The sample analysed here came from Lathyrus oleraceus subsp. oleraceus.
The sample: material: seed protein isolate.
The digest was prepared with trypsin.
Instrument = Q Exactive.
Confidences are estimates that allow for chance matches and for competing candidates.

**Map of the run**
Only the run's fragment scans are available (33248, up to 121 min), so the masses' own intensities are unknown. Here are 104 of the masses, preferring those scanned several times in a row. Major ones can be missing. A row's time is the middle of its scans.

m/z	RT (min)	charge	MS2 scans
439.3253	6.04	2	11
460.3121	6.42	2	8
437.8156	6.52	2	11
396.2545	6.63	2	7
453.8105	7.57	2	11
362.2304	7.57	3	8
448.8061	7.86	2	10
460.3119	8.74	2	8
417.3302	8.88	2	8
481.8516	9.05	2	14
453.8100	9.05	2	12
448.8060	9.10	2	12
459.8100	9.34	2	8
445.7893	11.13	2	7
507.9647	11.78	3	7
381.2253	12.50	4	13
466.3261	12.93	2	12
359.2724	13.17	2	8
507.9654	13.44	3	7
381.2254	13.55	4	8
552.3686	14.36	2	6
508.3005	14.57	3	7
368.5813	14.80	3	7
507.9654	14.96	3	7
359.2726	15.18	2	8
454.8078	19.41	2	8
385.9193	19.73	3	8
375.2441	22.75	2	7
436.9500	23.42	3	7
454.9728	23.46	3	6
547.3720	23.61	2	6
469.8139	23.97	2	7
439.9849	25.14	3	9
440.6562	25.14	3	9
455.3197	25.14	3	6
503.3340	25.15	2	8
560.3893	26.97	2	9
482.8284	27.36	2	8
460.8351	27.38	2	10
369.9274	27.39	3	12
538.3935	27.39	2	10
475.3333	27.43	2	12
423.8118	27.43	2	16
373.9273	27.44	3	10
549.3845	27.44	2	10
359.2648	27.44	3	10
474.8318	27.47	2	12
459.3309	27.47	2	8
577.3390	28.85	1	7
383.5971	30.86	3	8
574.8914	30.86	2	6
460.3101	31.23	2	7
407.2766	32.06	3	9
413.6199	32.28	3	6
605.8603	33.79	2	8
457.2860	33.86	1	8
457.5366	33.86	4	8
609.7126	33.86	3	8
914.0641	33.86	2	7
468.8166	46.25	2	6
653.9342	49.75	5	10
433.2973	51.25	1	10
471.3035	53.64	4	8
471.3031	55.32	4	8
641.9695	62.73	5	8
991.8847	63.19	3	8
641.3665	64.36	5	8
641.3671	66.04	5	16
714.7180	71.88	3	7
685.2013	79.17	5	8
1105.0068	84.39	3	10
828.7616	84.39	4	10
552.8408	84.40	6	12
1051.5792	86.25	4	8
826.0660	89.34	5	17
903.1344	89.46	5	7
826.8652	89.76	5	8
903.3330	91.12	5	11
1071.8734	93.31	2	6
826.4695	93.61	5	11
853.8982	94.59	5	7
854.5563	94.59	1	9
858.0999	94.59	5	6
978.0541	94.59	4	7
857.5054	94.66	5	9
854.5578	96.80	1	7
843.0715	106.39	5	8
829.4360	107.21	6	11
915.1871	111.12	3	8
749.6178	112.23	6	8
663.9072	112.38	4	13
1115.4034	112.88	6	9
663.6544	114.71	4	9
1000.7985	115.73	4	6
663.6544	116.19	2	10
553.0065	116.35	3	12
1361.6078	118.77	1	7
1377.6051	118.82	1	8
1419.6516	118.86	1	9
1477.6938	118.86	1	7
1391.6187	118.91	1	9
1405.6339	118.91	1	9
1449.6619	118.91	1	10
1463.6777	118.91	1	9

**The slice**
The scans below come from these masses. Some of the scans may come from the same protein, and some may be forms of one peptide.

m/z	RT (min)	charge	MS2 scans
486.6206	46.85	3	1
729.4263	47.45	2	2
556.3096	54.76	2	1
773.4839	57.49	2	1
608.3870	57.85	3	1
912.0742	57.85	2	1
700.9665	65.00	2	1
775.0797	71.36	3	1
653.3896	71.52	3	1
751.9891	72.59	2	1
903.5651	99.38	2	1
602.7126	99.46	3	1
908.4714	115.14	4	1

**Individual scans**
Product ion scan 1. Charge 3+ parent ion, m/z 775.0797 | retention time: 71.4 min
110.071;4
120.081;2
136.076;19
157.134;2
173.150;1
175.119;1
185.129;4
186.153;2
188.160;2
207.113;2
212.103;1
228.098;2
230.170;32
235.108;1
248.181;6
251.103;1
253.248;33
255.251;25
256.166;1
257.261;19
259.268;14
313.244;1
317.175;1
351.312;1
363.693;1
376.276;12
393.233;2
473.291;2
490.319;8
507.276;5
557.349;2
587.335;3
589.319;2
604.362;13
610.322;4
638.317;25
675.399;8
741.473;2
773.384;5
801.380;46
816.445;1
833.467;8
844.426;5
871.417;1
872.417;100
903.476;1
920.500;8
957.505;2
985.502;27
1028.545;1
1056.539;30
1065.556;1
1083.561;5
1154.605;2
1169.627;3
Peak annotations: 376.276: y(1) +K[TMT6plex], 490.319: y(2) +N, 604.362: y(3) +N, 675.399: y(4) +A, 833.467: y(6) +GT, 920.500: y(7) +S, 1083.561: y(8) +Y, 1154.605: y(9) +A, 393.233: b(1) +[TMT6plex]-Y, 507.276: b(3) +GG, 638.317: b(4) +M, 801.380: b(5) +Y, 872.417: b(6) +A, 985.502: b(7) +L, 1056.539: b(8) +A, 1169.627: b(9) +L, 473.291: y(2)-NH3, 587.335: y(3)-NH3, 816.445: y(6)-NH3, 903.476: y(7)-NH3, 1065.556: y(8)-H2O, 610.322: a(4), 773.384: a(5), 844.426: a(6), 957.505: a(7), 1028.545: a(8), 157.134: int(AL-CO), 185.129: int(AL), 207.113: int(YA-CO), 235.108: int(YA), 251.103: int(YS), 256.166: int(ALA), 136.076: immonium Y, 230.170: tag ion
Candidate sequences:
* [TMT6plex]-YGGMYALALAYSGTANNK[TMT6plex] (prob. 99%)
Source protein: 26S proteasome non-ATPase regulatory subunit 1 homolog (KIW84_070205, A0A9D4ZTB4)

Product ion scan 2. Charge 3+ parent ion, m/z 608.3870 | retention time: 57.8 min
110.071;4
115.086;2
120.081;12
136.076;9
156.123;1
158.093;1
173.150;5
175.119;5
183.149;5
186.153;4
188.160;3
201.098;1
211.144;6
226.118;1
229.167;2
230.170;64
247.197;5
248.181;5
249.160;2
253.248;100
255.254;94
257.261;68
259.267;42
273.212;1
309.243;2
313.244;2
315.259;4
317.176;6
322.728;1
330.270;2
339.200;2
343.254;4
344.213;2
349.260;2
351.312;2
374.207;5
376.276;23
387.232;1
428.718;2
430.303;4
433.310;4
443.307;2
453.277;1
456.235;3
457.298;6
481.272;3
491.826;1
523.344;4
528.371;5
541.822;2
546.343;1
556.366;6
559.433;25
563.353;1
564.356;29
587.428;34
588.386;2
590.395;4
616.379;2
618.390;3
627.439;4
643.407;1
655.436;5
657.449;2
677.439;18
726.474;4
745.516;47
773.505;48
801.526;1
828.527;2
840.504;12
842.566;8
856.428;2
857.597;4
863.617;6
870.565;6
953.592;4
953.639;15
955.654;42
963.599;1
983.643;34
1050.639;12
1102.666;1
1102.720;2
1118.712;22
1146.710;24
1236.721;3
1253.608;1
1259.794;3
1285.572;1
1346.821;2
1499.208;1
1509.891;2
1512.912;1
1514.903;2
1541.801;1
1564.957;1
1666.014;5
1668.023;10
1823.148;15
Peak annotations: 376.276: y(1) +K[TMT6plex], 564.356: y(3) +ST, 677.439: y(4) +L, 840.504: y(5) +Y, 953.592: y(6) +L, 1050.639: y(7) +P, 1236.721: y(8) +W, 587.428: b(1) +[TMT6plex]-K[TMT6plex], 773.505: b(2) +W, 870.565: b(3) +P, 983.643: b(4) +L, 1146.710: b(5) +Y, 1259.794: b(6) +L, 1346.821: b(7) +S, 546.343: y(3)-H2O, 559.433: a(1), 745.516: a(2), 842.566: a(3), 955.654: a(4), 1118.712: a(5), 1823.148: precursor, 374.207: int(PLY), 136.076: immonium Y, 230.170: tag ion
Candidate sequences:
* [TMT6plex]-K[TMT6plex]WPLYLSTK[TMT6plex] (prob. 99%)
Source protein: Isocitrate dehydrogenase [NADP] (KIW84_021451, A0A9D4YBP9)

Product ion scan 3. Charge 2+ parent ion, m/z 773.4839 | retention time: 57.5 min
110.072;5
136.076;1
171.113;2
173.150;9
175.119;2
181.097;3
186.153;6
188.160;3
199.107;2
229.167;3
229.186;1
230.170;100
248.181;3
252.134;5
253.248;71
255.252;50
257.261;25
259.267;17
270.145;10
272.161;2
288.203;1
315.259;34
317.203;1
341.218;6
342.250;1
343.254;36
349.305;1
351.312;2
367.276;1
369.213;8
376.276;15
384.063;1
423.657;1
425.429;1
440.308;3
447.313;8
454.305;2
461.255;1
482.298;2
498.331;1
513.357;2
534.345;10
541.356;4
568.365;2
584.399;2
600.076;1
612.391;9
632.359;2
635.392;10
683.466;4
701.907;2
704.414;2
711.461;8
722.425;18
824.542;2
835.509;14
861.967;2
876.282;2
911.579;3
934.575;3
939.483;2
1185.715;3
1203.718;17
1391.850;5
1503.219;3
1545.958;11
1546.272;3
Peak annotations: 376.276: y(1) +K[TMT6plex], 447.313: y(2) +A, 534.345: y(3) +S, 635.392: y(4) +T, 722.425: y(5) +S, 835.509: y(6) +L, 934.575: y(7) +V, 1203.718: y(10) +PTA, 343.254: b(1) +[TMT6plex]-L, 440.308: b(2) +P, 541.356: b(3) +T, 612.391: b(4) +A, 711.461: b(5) +V, 824.542: b(6) +L, 911.579: b(7) +S, 704.414: y(5)-H2O, 1185.715: y(10)-H2O, 315.259: a(1), 513.357: a(3), 584.399: a(4), 683.466: a(5), 1545.958: precursor, 252.134: int(PTA-H2O), 270.145: int(PTA), 272.161: int(TAV), 369.213: int(PTAV), 482.298: int(PTAVL), 230.170: tag ion
Candidate sequences:
* [TMT6plex]-LPTAVLSTSAK[TMT6plex] (prob. 99%)
Source protein: 26S proteasome non-ATPase regulatory subunit 1 homolog (KIW84_070205, A0A9D4ZTB4)

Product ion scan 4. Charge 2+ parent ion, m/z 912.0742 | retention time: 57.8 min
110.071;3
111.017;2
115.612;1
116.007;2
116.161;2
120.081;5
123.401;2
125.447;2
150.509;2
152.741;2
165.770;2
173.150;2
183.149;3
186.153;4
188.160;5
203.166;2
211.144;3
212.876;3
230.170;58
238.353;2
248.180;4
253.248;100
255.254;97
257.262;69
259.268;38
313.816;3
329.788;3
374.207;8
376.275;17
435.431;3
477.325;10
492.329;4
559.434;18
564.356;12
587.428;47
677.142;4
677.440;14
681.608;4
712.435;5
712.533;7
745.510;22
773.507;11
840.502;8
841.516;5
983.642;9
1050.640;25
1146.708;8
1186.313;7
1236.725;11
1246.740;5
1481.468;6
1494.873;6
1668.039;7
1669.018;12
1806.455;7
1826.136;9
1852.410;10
The same neutral mass as scan 2, in a different charge state and at about the same time. Recurring here: that scan's b(4), b(5), y(1), y(3), y(4), y(5), y(7) and y(8).
Peak annotations: 376.275: y(1) +K[TMT6plex], 477.325: y(2) +T, 564.356: y(3) +S, 677.440: y(4) +L, 840.502: y(5) +Y, 1050.640: y(7) +PL, 1236.725: y(8) +W, 587.428: b(1) +[TMT6plex]-K[TMT6plex], 773.507: b(2) +W, 983.642: b(4) +PL, 492.329: b(4) 2+, 1146.708: b(5) +Y, 559.434: a(1), 745.510: a(2), 374.207: int(PLY), 230.170: tag ion
Candidate sequences:
* [TMT6plex]-K[TMT6plex]WPLYLSTK[TMT6plex] (prob. 99%)
Source protein: Isocitrate dehydrogenase [NADP] (KIW84_021451, A0A9D4YBP9)

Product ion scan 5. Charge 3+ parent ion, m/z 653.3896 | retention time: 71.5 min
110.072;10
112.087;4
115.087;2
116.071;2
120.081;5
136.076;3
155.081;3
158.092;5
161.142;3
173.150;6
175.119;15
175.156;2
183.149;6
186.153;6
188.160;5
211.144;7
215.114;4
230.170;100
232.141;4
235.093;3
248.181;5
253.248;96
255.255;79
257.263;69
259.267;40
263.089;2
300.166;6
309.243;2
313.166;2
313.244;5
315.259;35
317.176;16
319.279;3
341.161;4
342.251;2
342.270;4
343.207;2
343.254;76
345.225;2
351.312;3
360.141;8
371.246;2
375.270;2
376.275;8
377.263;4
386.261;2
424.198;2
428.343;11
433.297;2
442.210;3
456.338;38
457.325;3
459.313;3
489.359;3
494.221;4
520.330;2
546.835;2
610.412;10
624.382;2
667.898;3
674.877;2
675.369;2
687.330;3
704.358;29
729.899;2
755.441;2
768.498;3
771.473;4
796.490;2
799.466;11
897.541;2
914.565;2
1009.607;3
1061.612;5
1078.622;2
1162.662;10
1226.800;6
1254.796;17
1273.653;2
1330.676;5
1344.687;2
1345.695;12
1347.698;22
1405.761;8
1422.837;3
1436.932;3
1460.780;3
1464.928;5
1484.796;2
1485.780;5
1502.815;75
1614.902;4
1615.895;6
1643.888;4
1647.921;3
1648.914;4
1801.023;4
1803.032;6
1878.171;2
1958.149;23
Peak annotations: 175.119: y(1) +R, 232.141: y(2) +G, 345.225: y(3) +I, 494.221: y(4) +C[+45.9877], 704.358: y(6) +PI, 1061.612: y(7) +K[+229.1629], 1162.662: y(8) +T, 674.877: y(9) 2+ +W, 1405.761: y(10) +G, 1502.815: y(11) +P, 1615.895: y(12) +I, 343.254: b(1) +[+229.1629]-L, 456.338: b(2) +I, 610.412: b(4) +PG, 796.490: b(5) +W, 897.541: b(6) +T, 1254.796: b(7) +K[+229.1629], 1464.928: b(9) +PI, 158.092: y(1)-NH3, 215.114: y(2)-NH3, 687.330: y(6)-NH3, 1484.796: y(11)-H2O, 1485.780: y(11)-NH3, 315.259: a(1), 428.343: a(2), 768.498: a(5), 1226.800: a(7), 1436.932: a(9), 1958.149: precursor, 341.161: int(PGW), 360.141: int(PIC[+45.9877]), 442.210: int(PGWT), 799.466: int(PGWTK[+229.1629]), 112.087: immonium R-NH3, 230.170: tag ion
Candidate sequences:
* [+229.1629]-LIPGWTK[+229.1629]PIC[+45.9877]IGR (prob. 90%)
Source protein: Isocitrate dehydrogenase [NADP] (KIW84_021451, A0A9D4YBP9)

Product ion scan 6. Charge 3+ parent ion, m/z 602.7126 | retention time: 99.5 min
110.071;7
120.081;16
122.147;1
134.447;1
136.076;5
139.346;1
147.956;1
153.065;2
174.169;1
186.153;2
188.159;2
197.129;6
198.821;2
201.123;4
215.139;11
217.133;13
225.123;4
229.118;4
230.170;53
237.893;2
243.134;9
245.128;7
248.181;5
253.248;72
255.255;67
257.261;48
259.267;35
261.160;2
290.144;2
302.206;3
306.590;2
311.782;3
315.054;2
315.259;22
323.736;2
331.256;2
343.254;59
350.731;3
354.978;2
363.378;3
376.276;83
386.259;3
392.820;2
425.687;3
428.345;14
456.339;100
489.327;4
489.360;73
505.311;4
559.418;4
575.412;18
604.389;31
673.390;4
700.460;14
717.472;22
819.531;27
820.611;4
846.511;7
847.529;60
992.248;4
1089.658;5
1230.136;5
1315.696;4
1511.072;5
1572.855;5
Peak annotations: 376.276: y(1) +K[TMT6plex], 489.360: y(2) +I, 604.389: y(3) +D, 717.472: y(4) +L, 846.511: y(5) +E, 343.254: b(1) +[TMT6plex]-L, 456.339: b(2) +I, 700.460: b(4) +FP, 847.529: b(5) +F, 1089.658: b(7) +LE, 315.259: a(1), 428.345: a(2), 575.412: a(3), 819.531: a(5), 201.123: int(LD-CO), 215.139: int(LE-CO), 217.133: int(FP-CO), 225.123: int(LE-H2O), 229.118: int(LD), 243.134: int(LE), 245.128: int(FP), 261.160: int(IF), 120.081: immonium F, 230.170: tag ion
Candidate sequences:
* [TMT6plex]-LIFPFLELDIK[TMT6plex] (prob. 99%)
Source protein: Isocitrate dehydrogenase [NADP] (KIW84_021451, A0A9D4YBP9)

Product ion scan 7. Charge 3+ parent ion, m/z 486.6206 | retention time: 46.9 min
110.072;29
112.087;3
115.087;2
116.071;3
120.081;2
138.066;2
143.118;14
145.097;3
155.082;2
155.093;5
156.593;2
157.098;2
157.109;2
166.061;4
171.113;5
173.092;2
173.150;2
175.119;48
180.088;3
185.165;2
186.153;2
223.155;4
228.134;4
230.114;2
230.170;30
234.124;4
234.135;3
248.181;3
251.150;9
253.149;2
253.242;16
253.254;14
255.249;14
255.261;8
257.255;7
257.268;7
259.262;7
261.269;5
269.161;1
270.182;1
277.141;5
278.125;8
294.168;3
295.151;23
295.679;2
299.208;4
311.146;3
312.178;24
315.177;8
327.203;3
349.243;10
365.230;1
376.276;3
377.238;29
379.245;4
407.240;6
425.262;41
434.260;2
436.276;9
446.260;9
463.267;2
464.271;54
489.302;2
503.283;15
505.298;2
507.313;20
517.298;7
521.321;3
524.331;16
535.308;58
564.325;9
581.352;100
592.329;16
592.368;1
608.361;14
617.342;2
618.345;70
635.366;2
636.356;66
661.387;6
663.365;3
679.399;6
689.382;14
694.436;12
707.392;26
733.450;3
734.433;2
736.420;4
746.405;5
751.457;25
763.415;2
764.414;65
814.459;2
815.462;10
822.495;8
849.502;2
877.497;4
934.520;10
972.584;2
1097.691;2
Peak annotations: 175.119: y(1) +R, 312.178: y(2) +H, 156.593: y(2) 2+, 425.262: y(3) +I, 524.331: y(4) +V, 581.352: y(5) +G, 694.436: y(6) +L, 751.457: y(7) +G, 822.495: y(8) +A, 377.238: b(1) +[TMT6plex]-F, 464.271: b(2) +S, 535.308: b(3) +A, 636.356: b(4) +T, 707.392: b(5) +A, 764.414: b(6) +G, 877.497: b(7) +L, 934.520: b(8) +G, 157.109: y(1)-H2O, 294.168: y(2)-H2O, 295.151: y(2)-NH3, 564.325: y(5)-NH3, 734.433: y(7)-NH3, 446.260: b(2)-H2O, 517.298: b(3)-H2O, 618.345: b(4)-H2O, 689.382: b(5)-H2O, 746.405: b(6)-H2O, 349.243: a(1), 436.276: a(2), 507.313: a(3), 608.361: a(4), 679.399: a(5), 736.420: a(6), 849.502: a(7), 143.118: int(GL-CO), 145.097: int(AT-CO), 155.082: int(AT-H2O), 157.098: int(GV), 171.113: int(GL), 173.092: int(AT), 223.155: int(IH-CO), 228.134: int(GLG), 230.114: int(TAG), 251.150: int(IH), 270.182: int(LGV), 327.203: int(GLGV), 407.240: int(GVIH), 110.072: immonium H, 112.087: immonium R-NH3, 120.081: immonium F, 230.170: tag ion
Candidate sequences:
* [TMT6plex]-FSATAGLGVIHR (prob. 99%)
Source protein: 26S proteasome non-ATPase regulatory subunit 1 homolog (KIW84_070205, A0A9D4ZTB4)

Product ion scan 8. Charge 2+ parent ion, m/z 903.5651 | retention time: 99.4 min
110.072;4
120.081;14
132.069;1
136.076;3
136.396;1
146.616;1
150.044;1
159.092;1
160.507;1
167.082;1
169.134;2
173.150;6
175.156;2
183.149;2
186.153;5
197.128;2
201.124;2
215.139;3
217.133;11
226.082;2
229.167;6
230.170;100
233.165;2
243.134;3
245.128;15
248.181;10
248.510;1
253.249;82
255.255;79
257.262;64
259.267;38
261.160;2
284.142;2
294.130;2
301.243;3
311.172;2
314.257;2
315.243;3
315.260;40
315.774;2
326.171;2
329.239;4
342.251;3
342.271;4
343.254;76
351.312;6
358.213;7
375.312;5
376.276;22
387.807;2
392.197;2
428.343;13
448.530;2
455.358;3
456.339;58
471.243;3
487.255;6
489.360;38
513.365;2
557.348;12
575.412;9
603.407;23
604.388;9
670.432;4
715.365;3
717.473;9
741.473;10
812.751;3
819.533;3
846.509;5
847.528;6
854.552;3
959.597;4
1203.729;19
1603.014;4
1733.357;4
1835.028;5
Same neutral mass as scan 6, in a different charge state and at about the same time. Shared peaks include that scan's b(1), b(2), b(5), y(1), y(2), y(3), y(4) and y(5).
Peak annotations: 376.276: y(1) +K[TMT6plex], 489.360: y(2) +I, 604.388: y(3) +D, 717.473: y(4) +L, 846.509: y(5) +E, 959.597: y(6) +L, 1203.729: y(8) +PF, 343.254: b(1) +[TMT6plex]-L, 456.339: b(2) +I, 603.407: b(3) +F, 847.528: b(5) +PF, 315.260: a(1), 428.343: a(2), 575.412: a(3), 819.533: a(5), 358.213: int(IFP), 392.197: int(FPF), 471.243: int(LELD), 487.255: int(PFLE), 715.365: int(PFLELD), 120.081: immonium F, 230.170: tag ion
Candidate sequences:
* [TMT6plex]-LIFPFLELDIK[TMT6plex] (prob. 99%)
Source protein: Isocitrate dehydrogenase [NADP] (KIW84_021451, A0A9D4YBP9)

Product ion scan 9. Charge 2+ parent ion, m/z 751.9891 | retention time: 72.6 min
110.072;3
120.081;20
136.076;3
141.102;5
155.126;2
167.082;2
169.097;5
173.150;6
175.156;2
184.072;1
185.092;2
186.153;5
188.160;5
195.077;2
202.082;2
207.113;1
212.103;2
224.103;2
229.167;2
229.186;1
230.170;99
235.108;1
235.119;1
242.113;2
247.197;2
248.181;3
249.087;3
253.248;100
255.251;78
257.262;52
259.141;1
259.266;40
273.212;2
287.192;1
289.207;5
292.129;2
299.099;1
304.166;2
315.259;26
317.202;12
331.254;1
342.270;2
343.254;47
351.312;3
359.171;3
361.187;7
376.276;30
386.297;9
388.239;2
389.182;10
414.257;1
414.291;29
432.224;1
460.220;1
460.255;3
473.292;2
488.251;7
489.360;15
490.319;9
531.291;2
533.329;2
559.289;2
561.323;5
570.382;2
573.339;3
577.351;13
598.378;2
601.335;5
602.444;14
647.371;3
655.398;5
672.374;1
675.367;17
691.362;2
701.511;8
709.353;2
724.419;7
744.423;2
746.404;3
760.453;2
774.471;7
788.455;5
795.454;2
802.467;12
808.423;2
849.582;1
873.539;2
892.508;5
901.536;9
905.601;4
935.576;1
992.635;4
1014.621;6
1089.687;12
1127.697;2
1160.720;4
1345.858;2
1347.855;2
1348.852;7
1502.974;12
Peak annotations: 376.276: y(1) +K[TMT6plex], 489.360: y(2) +L, 602.444: y(3) +L, 701.511: y(4) +V, 905.601: y(6) +GF, 992.635: y(7) +S, 1089.687: y(8) +P, 1160.720: y(9) +A, 343.254: b(1) +[TMT6plex]-L, 414.291: b(2) +A, 598.378: b(4) +PS, 655.398: b(5) +G, 802.467: b(6) +F, 901.536: b(7) +V, 1014.621: b(8) +L, 1127.697: b(9) +L, 315.259: a(1), 386.297: a(2), 570.382: a(4), 774.471: a(6), 873.539: a(7), 1502.974: precursor, 224.103: int(PSG-H2O), 242.113: int(PSG), 292.129: int(SGF), 304.166: int(GFV), 389.182: int(PSGF), 488.251: int(PSGFV), 601.335: int(PSGFVL), 120.081: immonium F, 230.170: tag ion
Candidate sequences:
* [TMT6plex]-LAPSGFVLLK[TMT6plex] (prob. 99%)
Source protein: 26S proteasome non-ATPase regulatory subunit 1 homolog (KIW84_070205, A0A9D4ZTB4)

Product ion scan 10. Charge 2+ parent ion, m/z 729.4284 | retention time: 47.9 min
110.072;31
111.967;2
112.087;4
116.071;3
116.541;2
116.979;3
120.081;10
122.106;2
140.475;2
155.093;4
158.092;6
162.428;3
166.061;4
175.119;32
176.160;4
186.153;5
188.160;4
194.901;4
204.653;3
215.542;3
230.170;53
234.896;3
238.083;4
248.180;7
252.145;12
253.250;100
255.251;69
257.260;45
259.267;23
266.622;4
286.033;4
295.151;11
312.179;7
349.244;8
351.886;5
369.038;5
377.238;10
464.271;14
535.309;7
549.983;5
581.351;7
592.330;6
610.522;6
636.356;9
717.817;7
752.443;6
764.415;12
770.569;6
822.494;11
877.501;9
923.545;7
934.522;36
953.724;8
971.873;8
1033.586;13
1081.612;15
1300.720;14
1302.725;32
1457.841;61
Same neutral mass as scan 7, in a different charge state. Shared peaks include that scan's b(4), b(6), b(7), b(8), y(1), y(2), y(5) and y(8).
Peak annotations: 175.119: y(1) +R, 312.179: y(2) +H, 581.351: y(5) +GVI, 822.494: y(8) +AGL, 923.545: y(9) +T, 1081.612: y(11) +SA, 377.238: b(1) +[TMT6plex]-F, 464.271: b(2) +S, 535.309: b(3) +A, 636.356: b(4) +T, 764.415: b(6) +AG, 877.501: b(7) +L, 934.522: b(8) +G, 1033.586: b(9) +V, 158.092: y(1)-NH3, 295.151: y(2)-NH3, 349.244: a(1), 1457.841: precursor, 110.072: immonium H, 112.087: immonium R-NH3, 120.081: immonium F, 230.170: tag ion
Candidate sequences:
* [TMT6plex]-FSATAGLGVIHR (prob. 99%)
Source protein: 26S proteasome non-ATPase regulatory subunit 1 homolog (KIW84_070205, A0A9D4ZTB4)

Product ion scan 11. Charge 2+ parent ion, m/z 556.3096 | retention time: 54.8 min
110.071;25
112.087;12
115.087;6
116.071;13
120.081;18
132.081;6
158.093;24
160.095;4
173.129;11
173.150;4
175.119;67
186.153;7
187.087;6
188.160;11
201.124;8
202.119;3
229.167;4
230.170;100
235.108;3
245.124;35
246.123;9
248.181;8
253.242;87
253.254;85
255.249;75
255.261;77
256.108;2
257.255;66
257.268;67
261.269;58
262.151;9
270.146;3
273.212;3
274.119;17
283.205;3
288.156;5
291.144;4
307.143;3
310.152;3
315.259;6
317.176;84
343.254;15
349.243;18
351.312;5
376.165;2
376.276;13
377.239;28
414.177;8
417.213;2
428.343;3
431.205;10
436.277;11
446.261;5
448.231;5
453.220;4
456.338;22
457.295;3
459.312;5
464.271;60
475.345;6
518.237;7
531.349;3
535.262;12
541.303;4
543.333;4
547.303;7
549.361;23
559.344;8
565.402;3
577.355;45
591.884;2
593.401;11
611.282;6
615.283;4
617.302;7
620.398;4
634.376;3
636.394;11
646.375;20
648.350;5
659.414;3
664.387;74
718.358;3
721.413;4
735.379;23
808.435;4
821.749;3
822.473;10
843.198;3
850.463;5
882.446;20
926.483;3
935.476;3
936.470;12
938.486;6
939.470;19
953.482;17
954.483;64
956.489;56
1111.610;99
Peak annotations: 175.119: y(1) +R, 262.151: y(2) +S, 448.231: y(3) +W, 535.262: y(4) +S, 648.350: y(5) +I, 735.379: y(6) +S, 377.239: b(1) +[TMT6plex]-F, 464.271: b(2) +S, 577.355: b(3) +I, 664.387: b(4) +S, 850.463: b(5) +W, 158.093: y(1)-NH3, 245.124: y(2)-NH3, 431.205: y(3)-NH3, 518.237: y(4)-NH3, 718.358: y(6)-NH3, 446.261: b(2)-H2O, 559.344: b(3)-H2O, 646.375: b(4)-H2O, 349.243: a(1), 436.277: a(2), 549.361: a(3), 636.394: a(4), 822.473: a(5), 547.303: precursor-H2O 2+, 1111.610: precursor, 270.146: int(SIS-H2O), 288.156: int(SIS), 112.087: immonium R-NH3, 120.081: immonium F, 230.170: tag ion
Candidate sequences:
* [TMT6plex]-FSISWSR (prob. 98%)
Source protein: Beta-glucosidase (KIW84_034157, A0A9D5B4T7)

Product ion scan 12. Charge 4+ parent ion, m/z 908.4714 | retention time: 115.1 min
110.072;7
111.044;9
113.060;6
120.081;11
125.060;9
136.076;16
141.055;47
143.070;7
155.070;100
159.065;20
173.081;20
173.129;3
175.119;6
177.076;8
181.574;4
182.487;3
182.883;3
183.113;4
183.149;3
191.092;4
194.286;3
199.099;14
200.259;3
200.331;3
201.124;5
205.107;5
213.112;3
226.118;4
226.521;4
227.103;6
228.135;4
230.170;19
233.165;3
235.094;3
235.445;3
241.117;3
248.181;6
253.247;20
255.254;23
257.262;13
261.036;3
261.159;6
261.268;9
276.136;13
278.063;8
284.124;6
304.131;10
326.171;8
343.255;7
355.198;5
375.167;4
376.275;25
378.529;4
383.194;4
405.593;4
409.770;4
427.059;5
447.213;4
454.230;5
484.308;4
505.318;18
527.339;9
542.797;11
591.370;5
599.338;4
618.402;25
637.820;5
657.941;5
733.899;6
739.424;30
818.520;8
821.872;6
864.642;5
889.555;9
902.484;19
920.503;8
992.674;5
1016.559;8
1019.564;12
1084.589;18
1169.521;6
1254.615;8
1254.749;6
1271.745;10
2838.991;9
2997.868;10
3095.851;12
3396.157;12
Peak annotations: 376.275: y(1) +K[+229.1629], 505.318: y(2) +E, 618.402: y(3) +L, 818.520: y(5) +SI, 409.770: y(5) 2+, 889.555: y(6) +A, 1271.745: y(10), 343.255: b(1) +[+229.1629]-L, 527.339: b(3) +PS, 739.424: b(5) +PD, 902.484: b(6) +Y, 1084.589: b(8)-H2O, 228.135: int(GVA), 284.124: int(PEG), 326.171: int(VPE), 383.194: int(VPEG), 427.059: int(C[+45.9877]QC[+45.9877]), 454.230: int(PEGVA), 120.081: immonium F, 136.076: immonium Y, 230.170: tag ion
Candidate sequences:
* [+229.1629]-LPSPDYLSIC[+45.9877]QC[+45.9877]LMFLDVPEGVASILEK[+229.1629] (prob. 90%)
Source protein: 26S proteasome non-ATPase regulatory subunit 1 homolog (KIW84_070205, A0A9D4ZTB4)

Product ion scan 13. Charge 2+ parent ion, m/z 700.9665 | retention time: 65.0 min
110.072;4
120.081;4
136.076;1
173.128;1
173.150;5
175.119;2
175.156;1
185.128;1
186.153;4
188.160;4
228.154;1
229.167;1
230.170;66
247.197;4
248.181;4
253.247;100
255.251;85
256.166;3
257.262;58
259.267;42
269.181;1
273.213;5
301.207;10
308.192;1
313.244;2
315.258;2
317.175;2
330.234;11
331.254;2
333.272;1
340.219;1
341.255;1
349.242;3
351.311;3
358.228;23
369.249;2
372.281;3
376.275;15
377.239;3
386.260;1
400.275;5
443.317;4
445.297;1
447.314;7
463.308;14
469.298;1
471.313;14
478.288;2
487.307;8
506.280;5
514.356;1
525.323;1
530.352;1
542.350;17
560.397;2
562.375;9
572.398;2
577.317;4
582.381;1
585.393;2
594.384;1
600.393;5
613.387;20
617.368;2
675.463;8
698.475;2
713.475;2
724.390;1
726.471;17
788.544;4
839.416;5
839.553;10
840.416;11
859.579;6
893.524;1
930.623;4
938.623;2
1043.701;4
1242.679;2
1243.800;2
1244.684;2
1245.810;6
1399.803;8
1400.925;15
Peak annotations: 376.275: y(1) +K[TMT6plex], 463.308: y(2) +S, 562.375: y(3) +V, 675.463: y(4) +L, 788.544: y(5) +L, 859.579: y(6) +A, 930.623: y(7) +A, 1043.701: y(8) +L, 358.228: b(1) +[TMT6plex]-Q, 471.313: b(2) +L, 542.350: b(3) +A, 613.387: b(4) +A, 726.471: b(5) +L, 839.553: b(6) +L, 938.623: b(7) +V, 445.297: y(2)-H2O, 386.260: y(5)-NH3 2+, 525.323: b(3)-NH3, 330.234: a(1), 443.317: a(2), 514.356: a(3), 585.393: a(4), 698.475: a(5), 1400.925: precursor, 256.166: int(LAA), 369.249: int(LAAL), 230.170: tag ion
Candidate sequences:
* [TMT6plex]-QLAALLVSK[TMT6plex] (prob. 99%)
Source protein: 26S proteasome non-ATPase regulatory subunit 1 homolog (KIW84_070205, A0A9D4ZTB4)
Probable second peptide in the scan: [TMT6plex]-FEAFDLAK[TMT6plex], charge 2, m/z 699.91; its peaks: 447.314: y(2), 506.280: b(2), 560.397: y(3), 577.317: b(3), 724.390: b(4), 839.416: b(5), 893.524: y(6)

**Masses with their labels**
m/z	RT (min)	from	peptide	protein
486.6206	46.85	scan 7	[TMT6plex]-FSATAGLGVIHR	26S proteasome non-ATPase regulatory subunit 1 homolog (A0A9D4ZTB4)
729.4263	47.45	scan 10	[TMT6plex]-FSATAGLGVIHR	26S proteasome non-ATPase regulatory subunit 1 homolog (A0A9D4ZTB4)
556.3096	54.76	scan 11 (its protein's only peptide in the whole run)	[TMT6plex]-FSISWSR	Beta-glucosidase (A0A9D5B4T7) (rests on one peptide)
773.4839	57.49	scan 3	[TMT6plex]-LPTAVLSTSAK[TMT6plex]	26S proteasome non-ATPase regulatory subunit 1 homolog (A0A9D4ZTB4)
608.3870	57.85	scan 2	[TMT6plex]-K[TMT6plex]WPLYLSTK[TMT6plex]	Isocitrate dehydrogenase [NADP] (A0A9D4YBP9)
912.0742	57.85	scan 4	[TMT6plex]-K[TMT6plex]WPLYLSTK[TMT6plex]	Isocitrate dehydrogenase [NADP] (A0A9D4YBP9)
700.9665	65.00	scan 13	[TMT6plex]-QLAALLVSK[TMT6plex]	26S proteasome non-ATPase regulatory subunit 1 homolog (A0A9D4ZTB4)
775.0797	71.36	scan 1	[TMT6plex]-YGGMYALALAYSGTANNK[TMT6plex]	26S proteasome non-ATPase regulatory subunit 1 homolog (A0A9D4ZTB4)
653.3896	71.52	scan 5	[+229.1629]-LIPGWTK[+229.1629]PIC[+45.9877]IGR	Isocitrate dehydrogenase [NADP] (A0A9D4YBP9)
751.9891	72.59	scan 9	[TMT6plex]-LAPSGFVLLK[TMT6plex]	26S proteasome non-ATPase regulatory subunit 1 homolog (A0A9D4ZTB4)
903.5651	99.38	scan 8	[TMT6plex]-LIFPFLELDIK[TMT6plex]	Isocitrate dehydrogenase [NADP] (A0A9D4YBP9)
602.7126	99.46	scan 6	[TMT6plex]-LIFPFLELDIK[TMT6plex]	Isocitrate dehydrogenase [NADP] (A0A9D4YBP9)
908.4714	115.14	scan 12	[+229.1629]-LPSPDYLSIC[+45.9877]QC[+45.9877]LMFLDVPEGVASILEK[+229.1629]	26S proteasome non-ATPase regulatory subunit 1 homolog (A0A9D4ZTB4)

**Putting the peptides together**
- Scans 1, 3, 7, 9, 10, 12 and 13: 6 peptides of 26S proteasome non-ATPase regulatory subunit 1 homolog (KIW84_070205, A0A9D4ZTB4). These scans cover residues 64-72, 213-240, 416-427, 595-612, 843-853 and 943-952 of its 1005 residues.
- Scans 2, 4, 5, 6 and 8: 3 peptides of Isocitrate dehydrogenase [NADP] (KIW84_021451, A0A9D4YBP9). These scans cover residues 32-42, 122-134 and 206-214 of its 412 residues.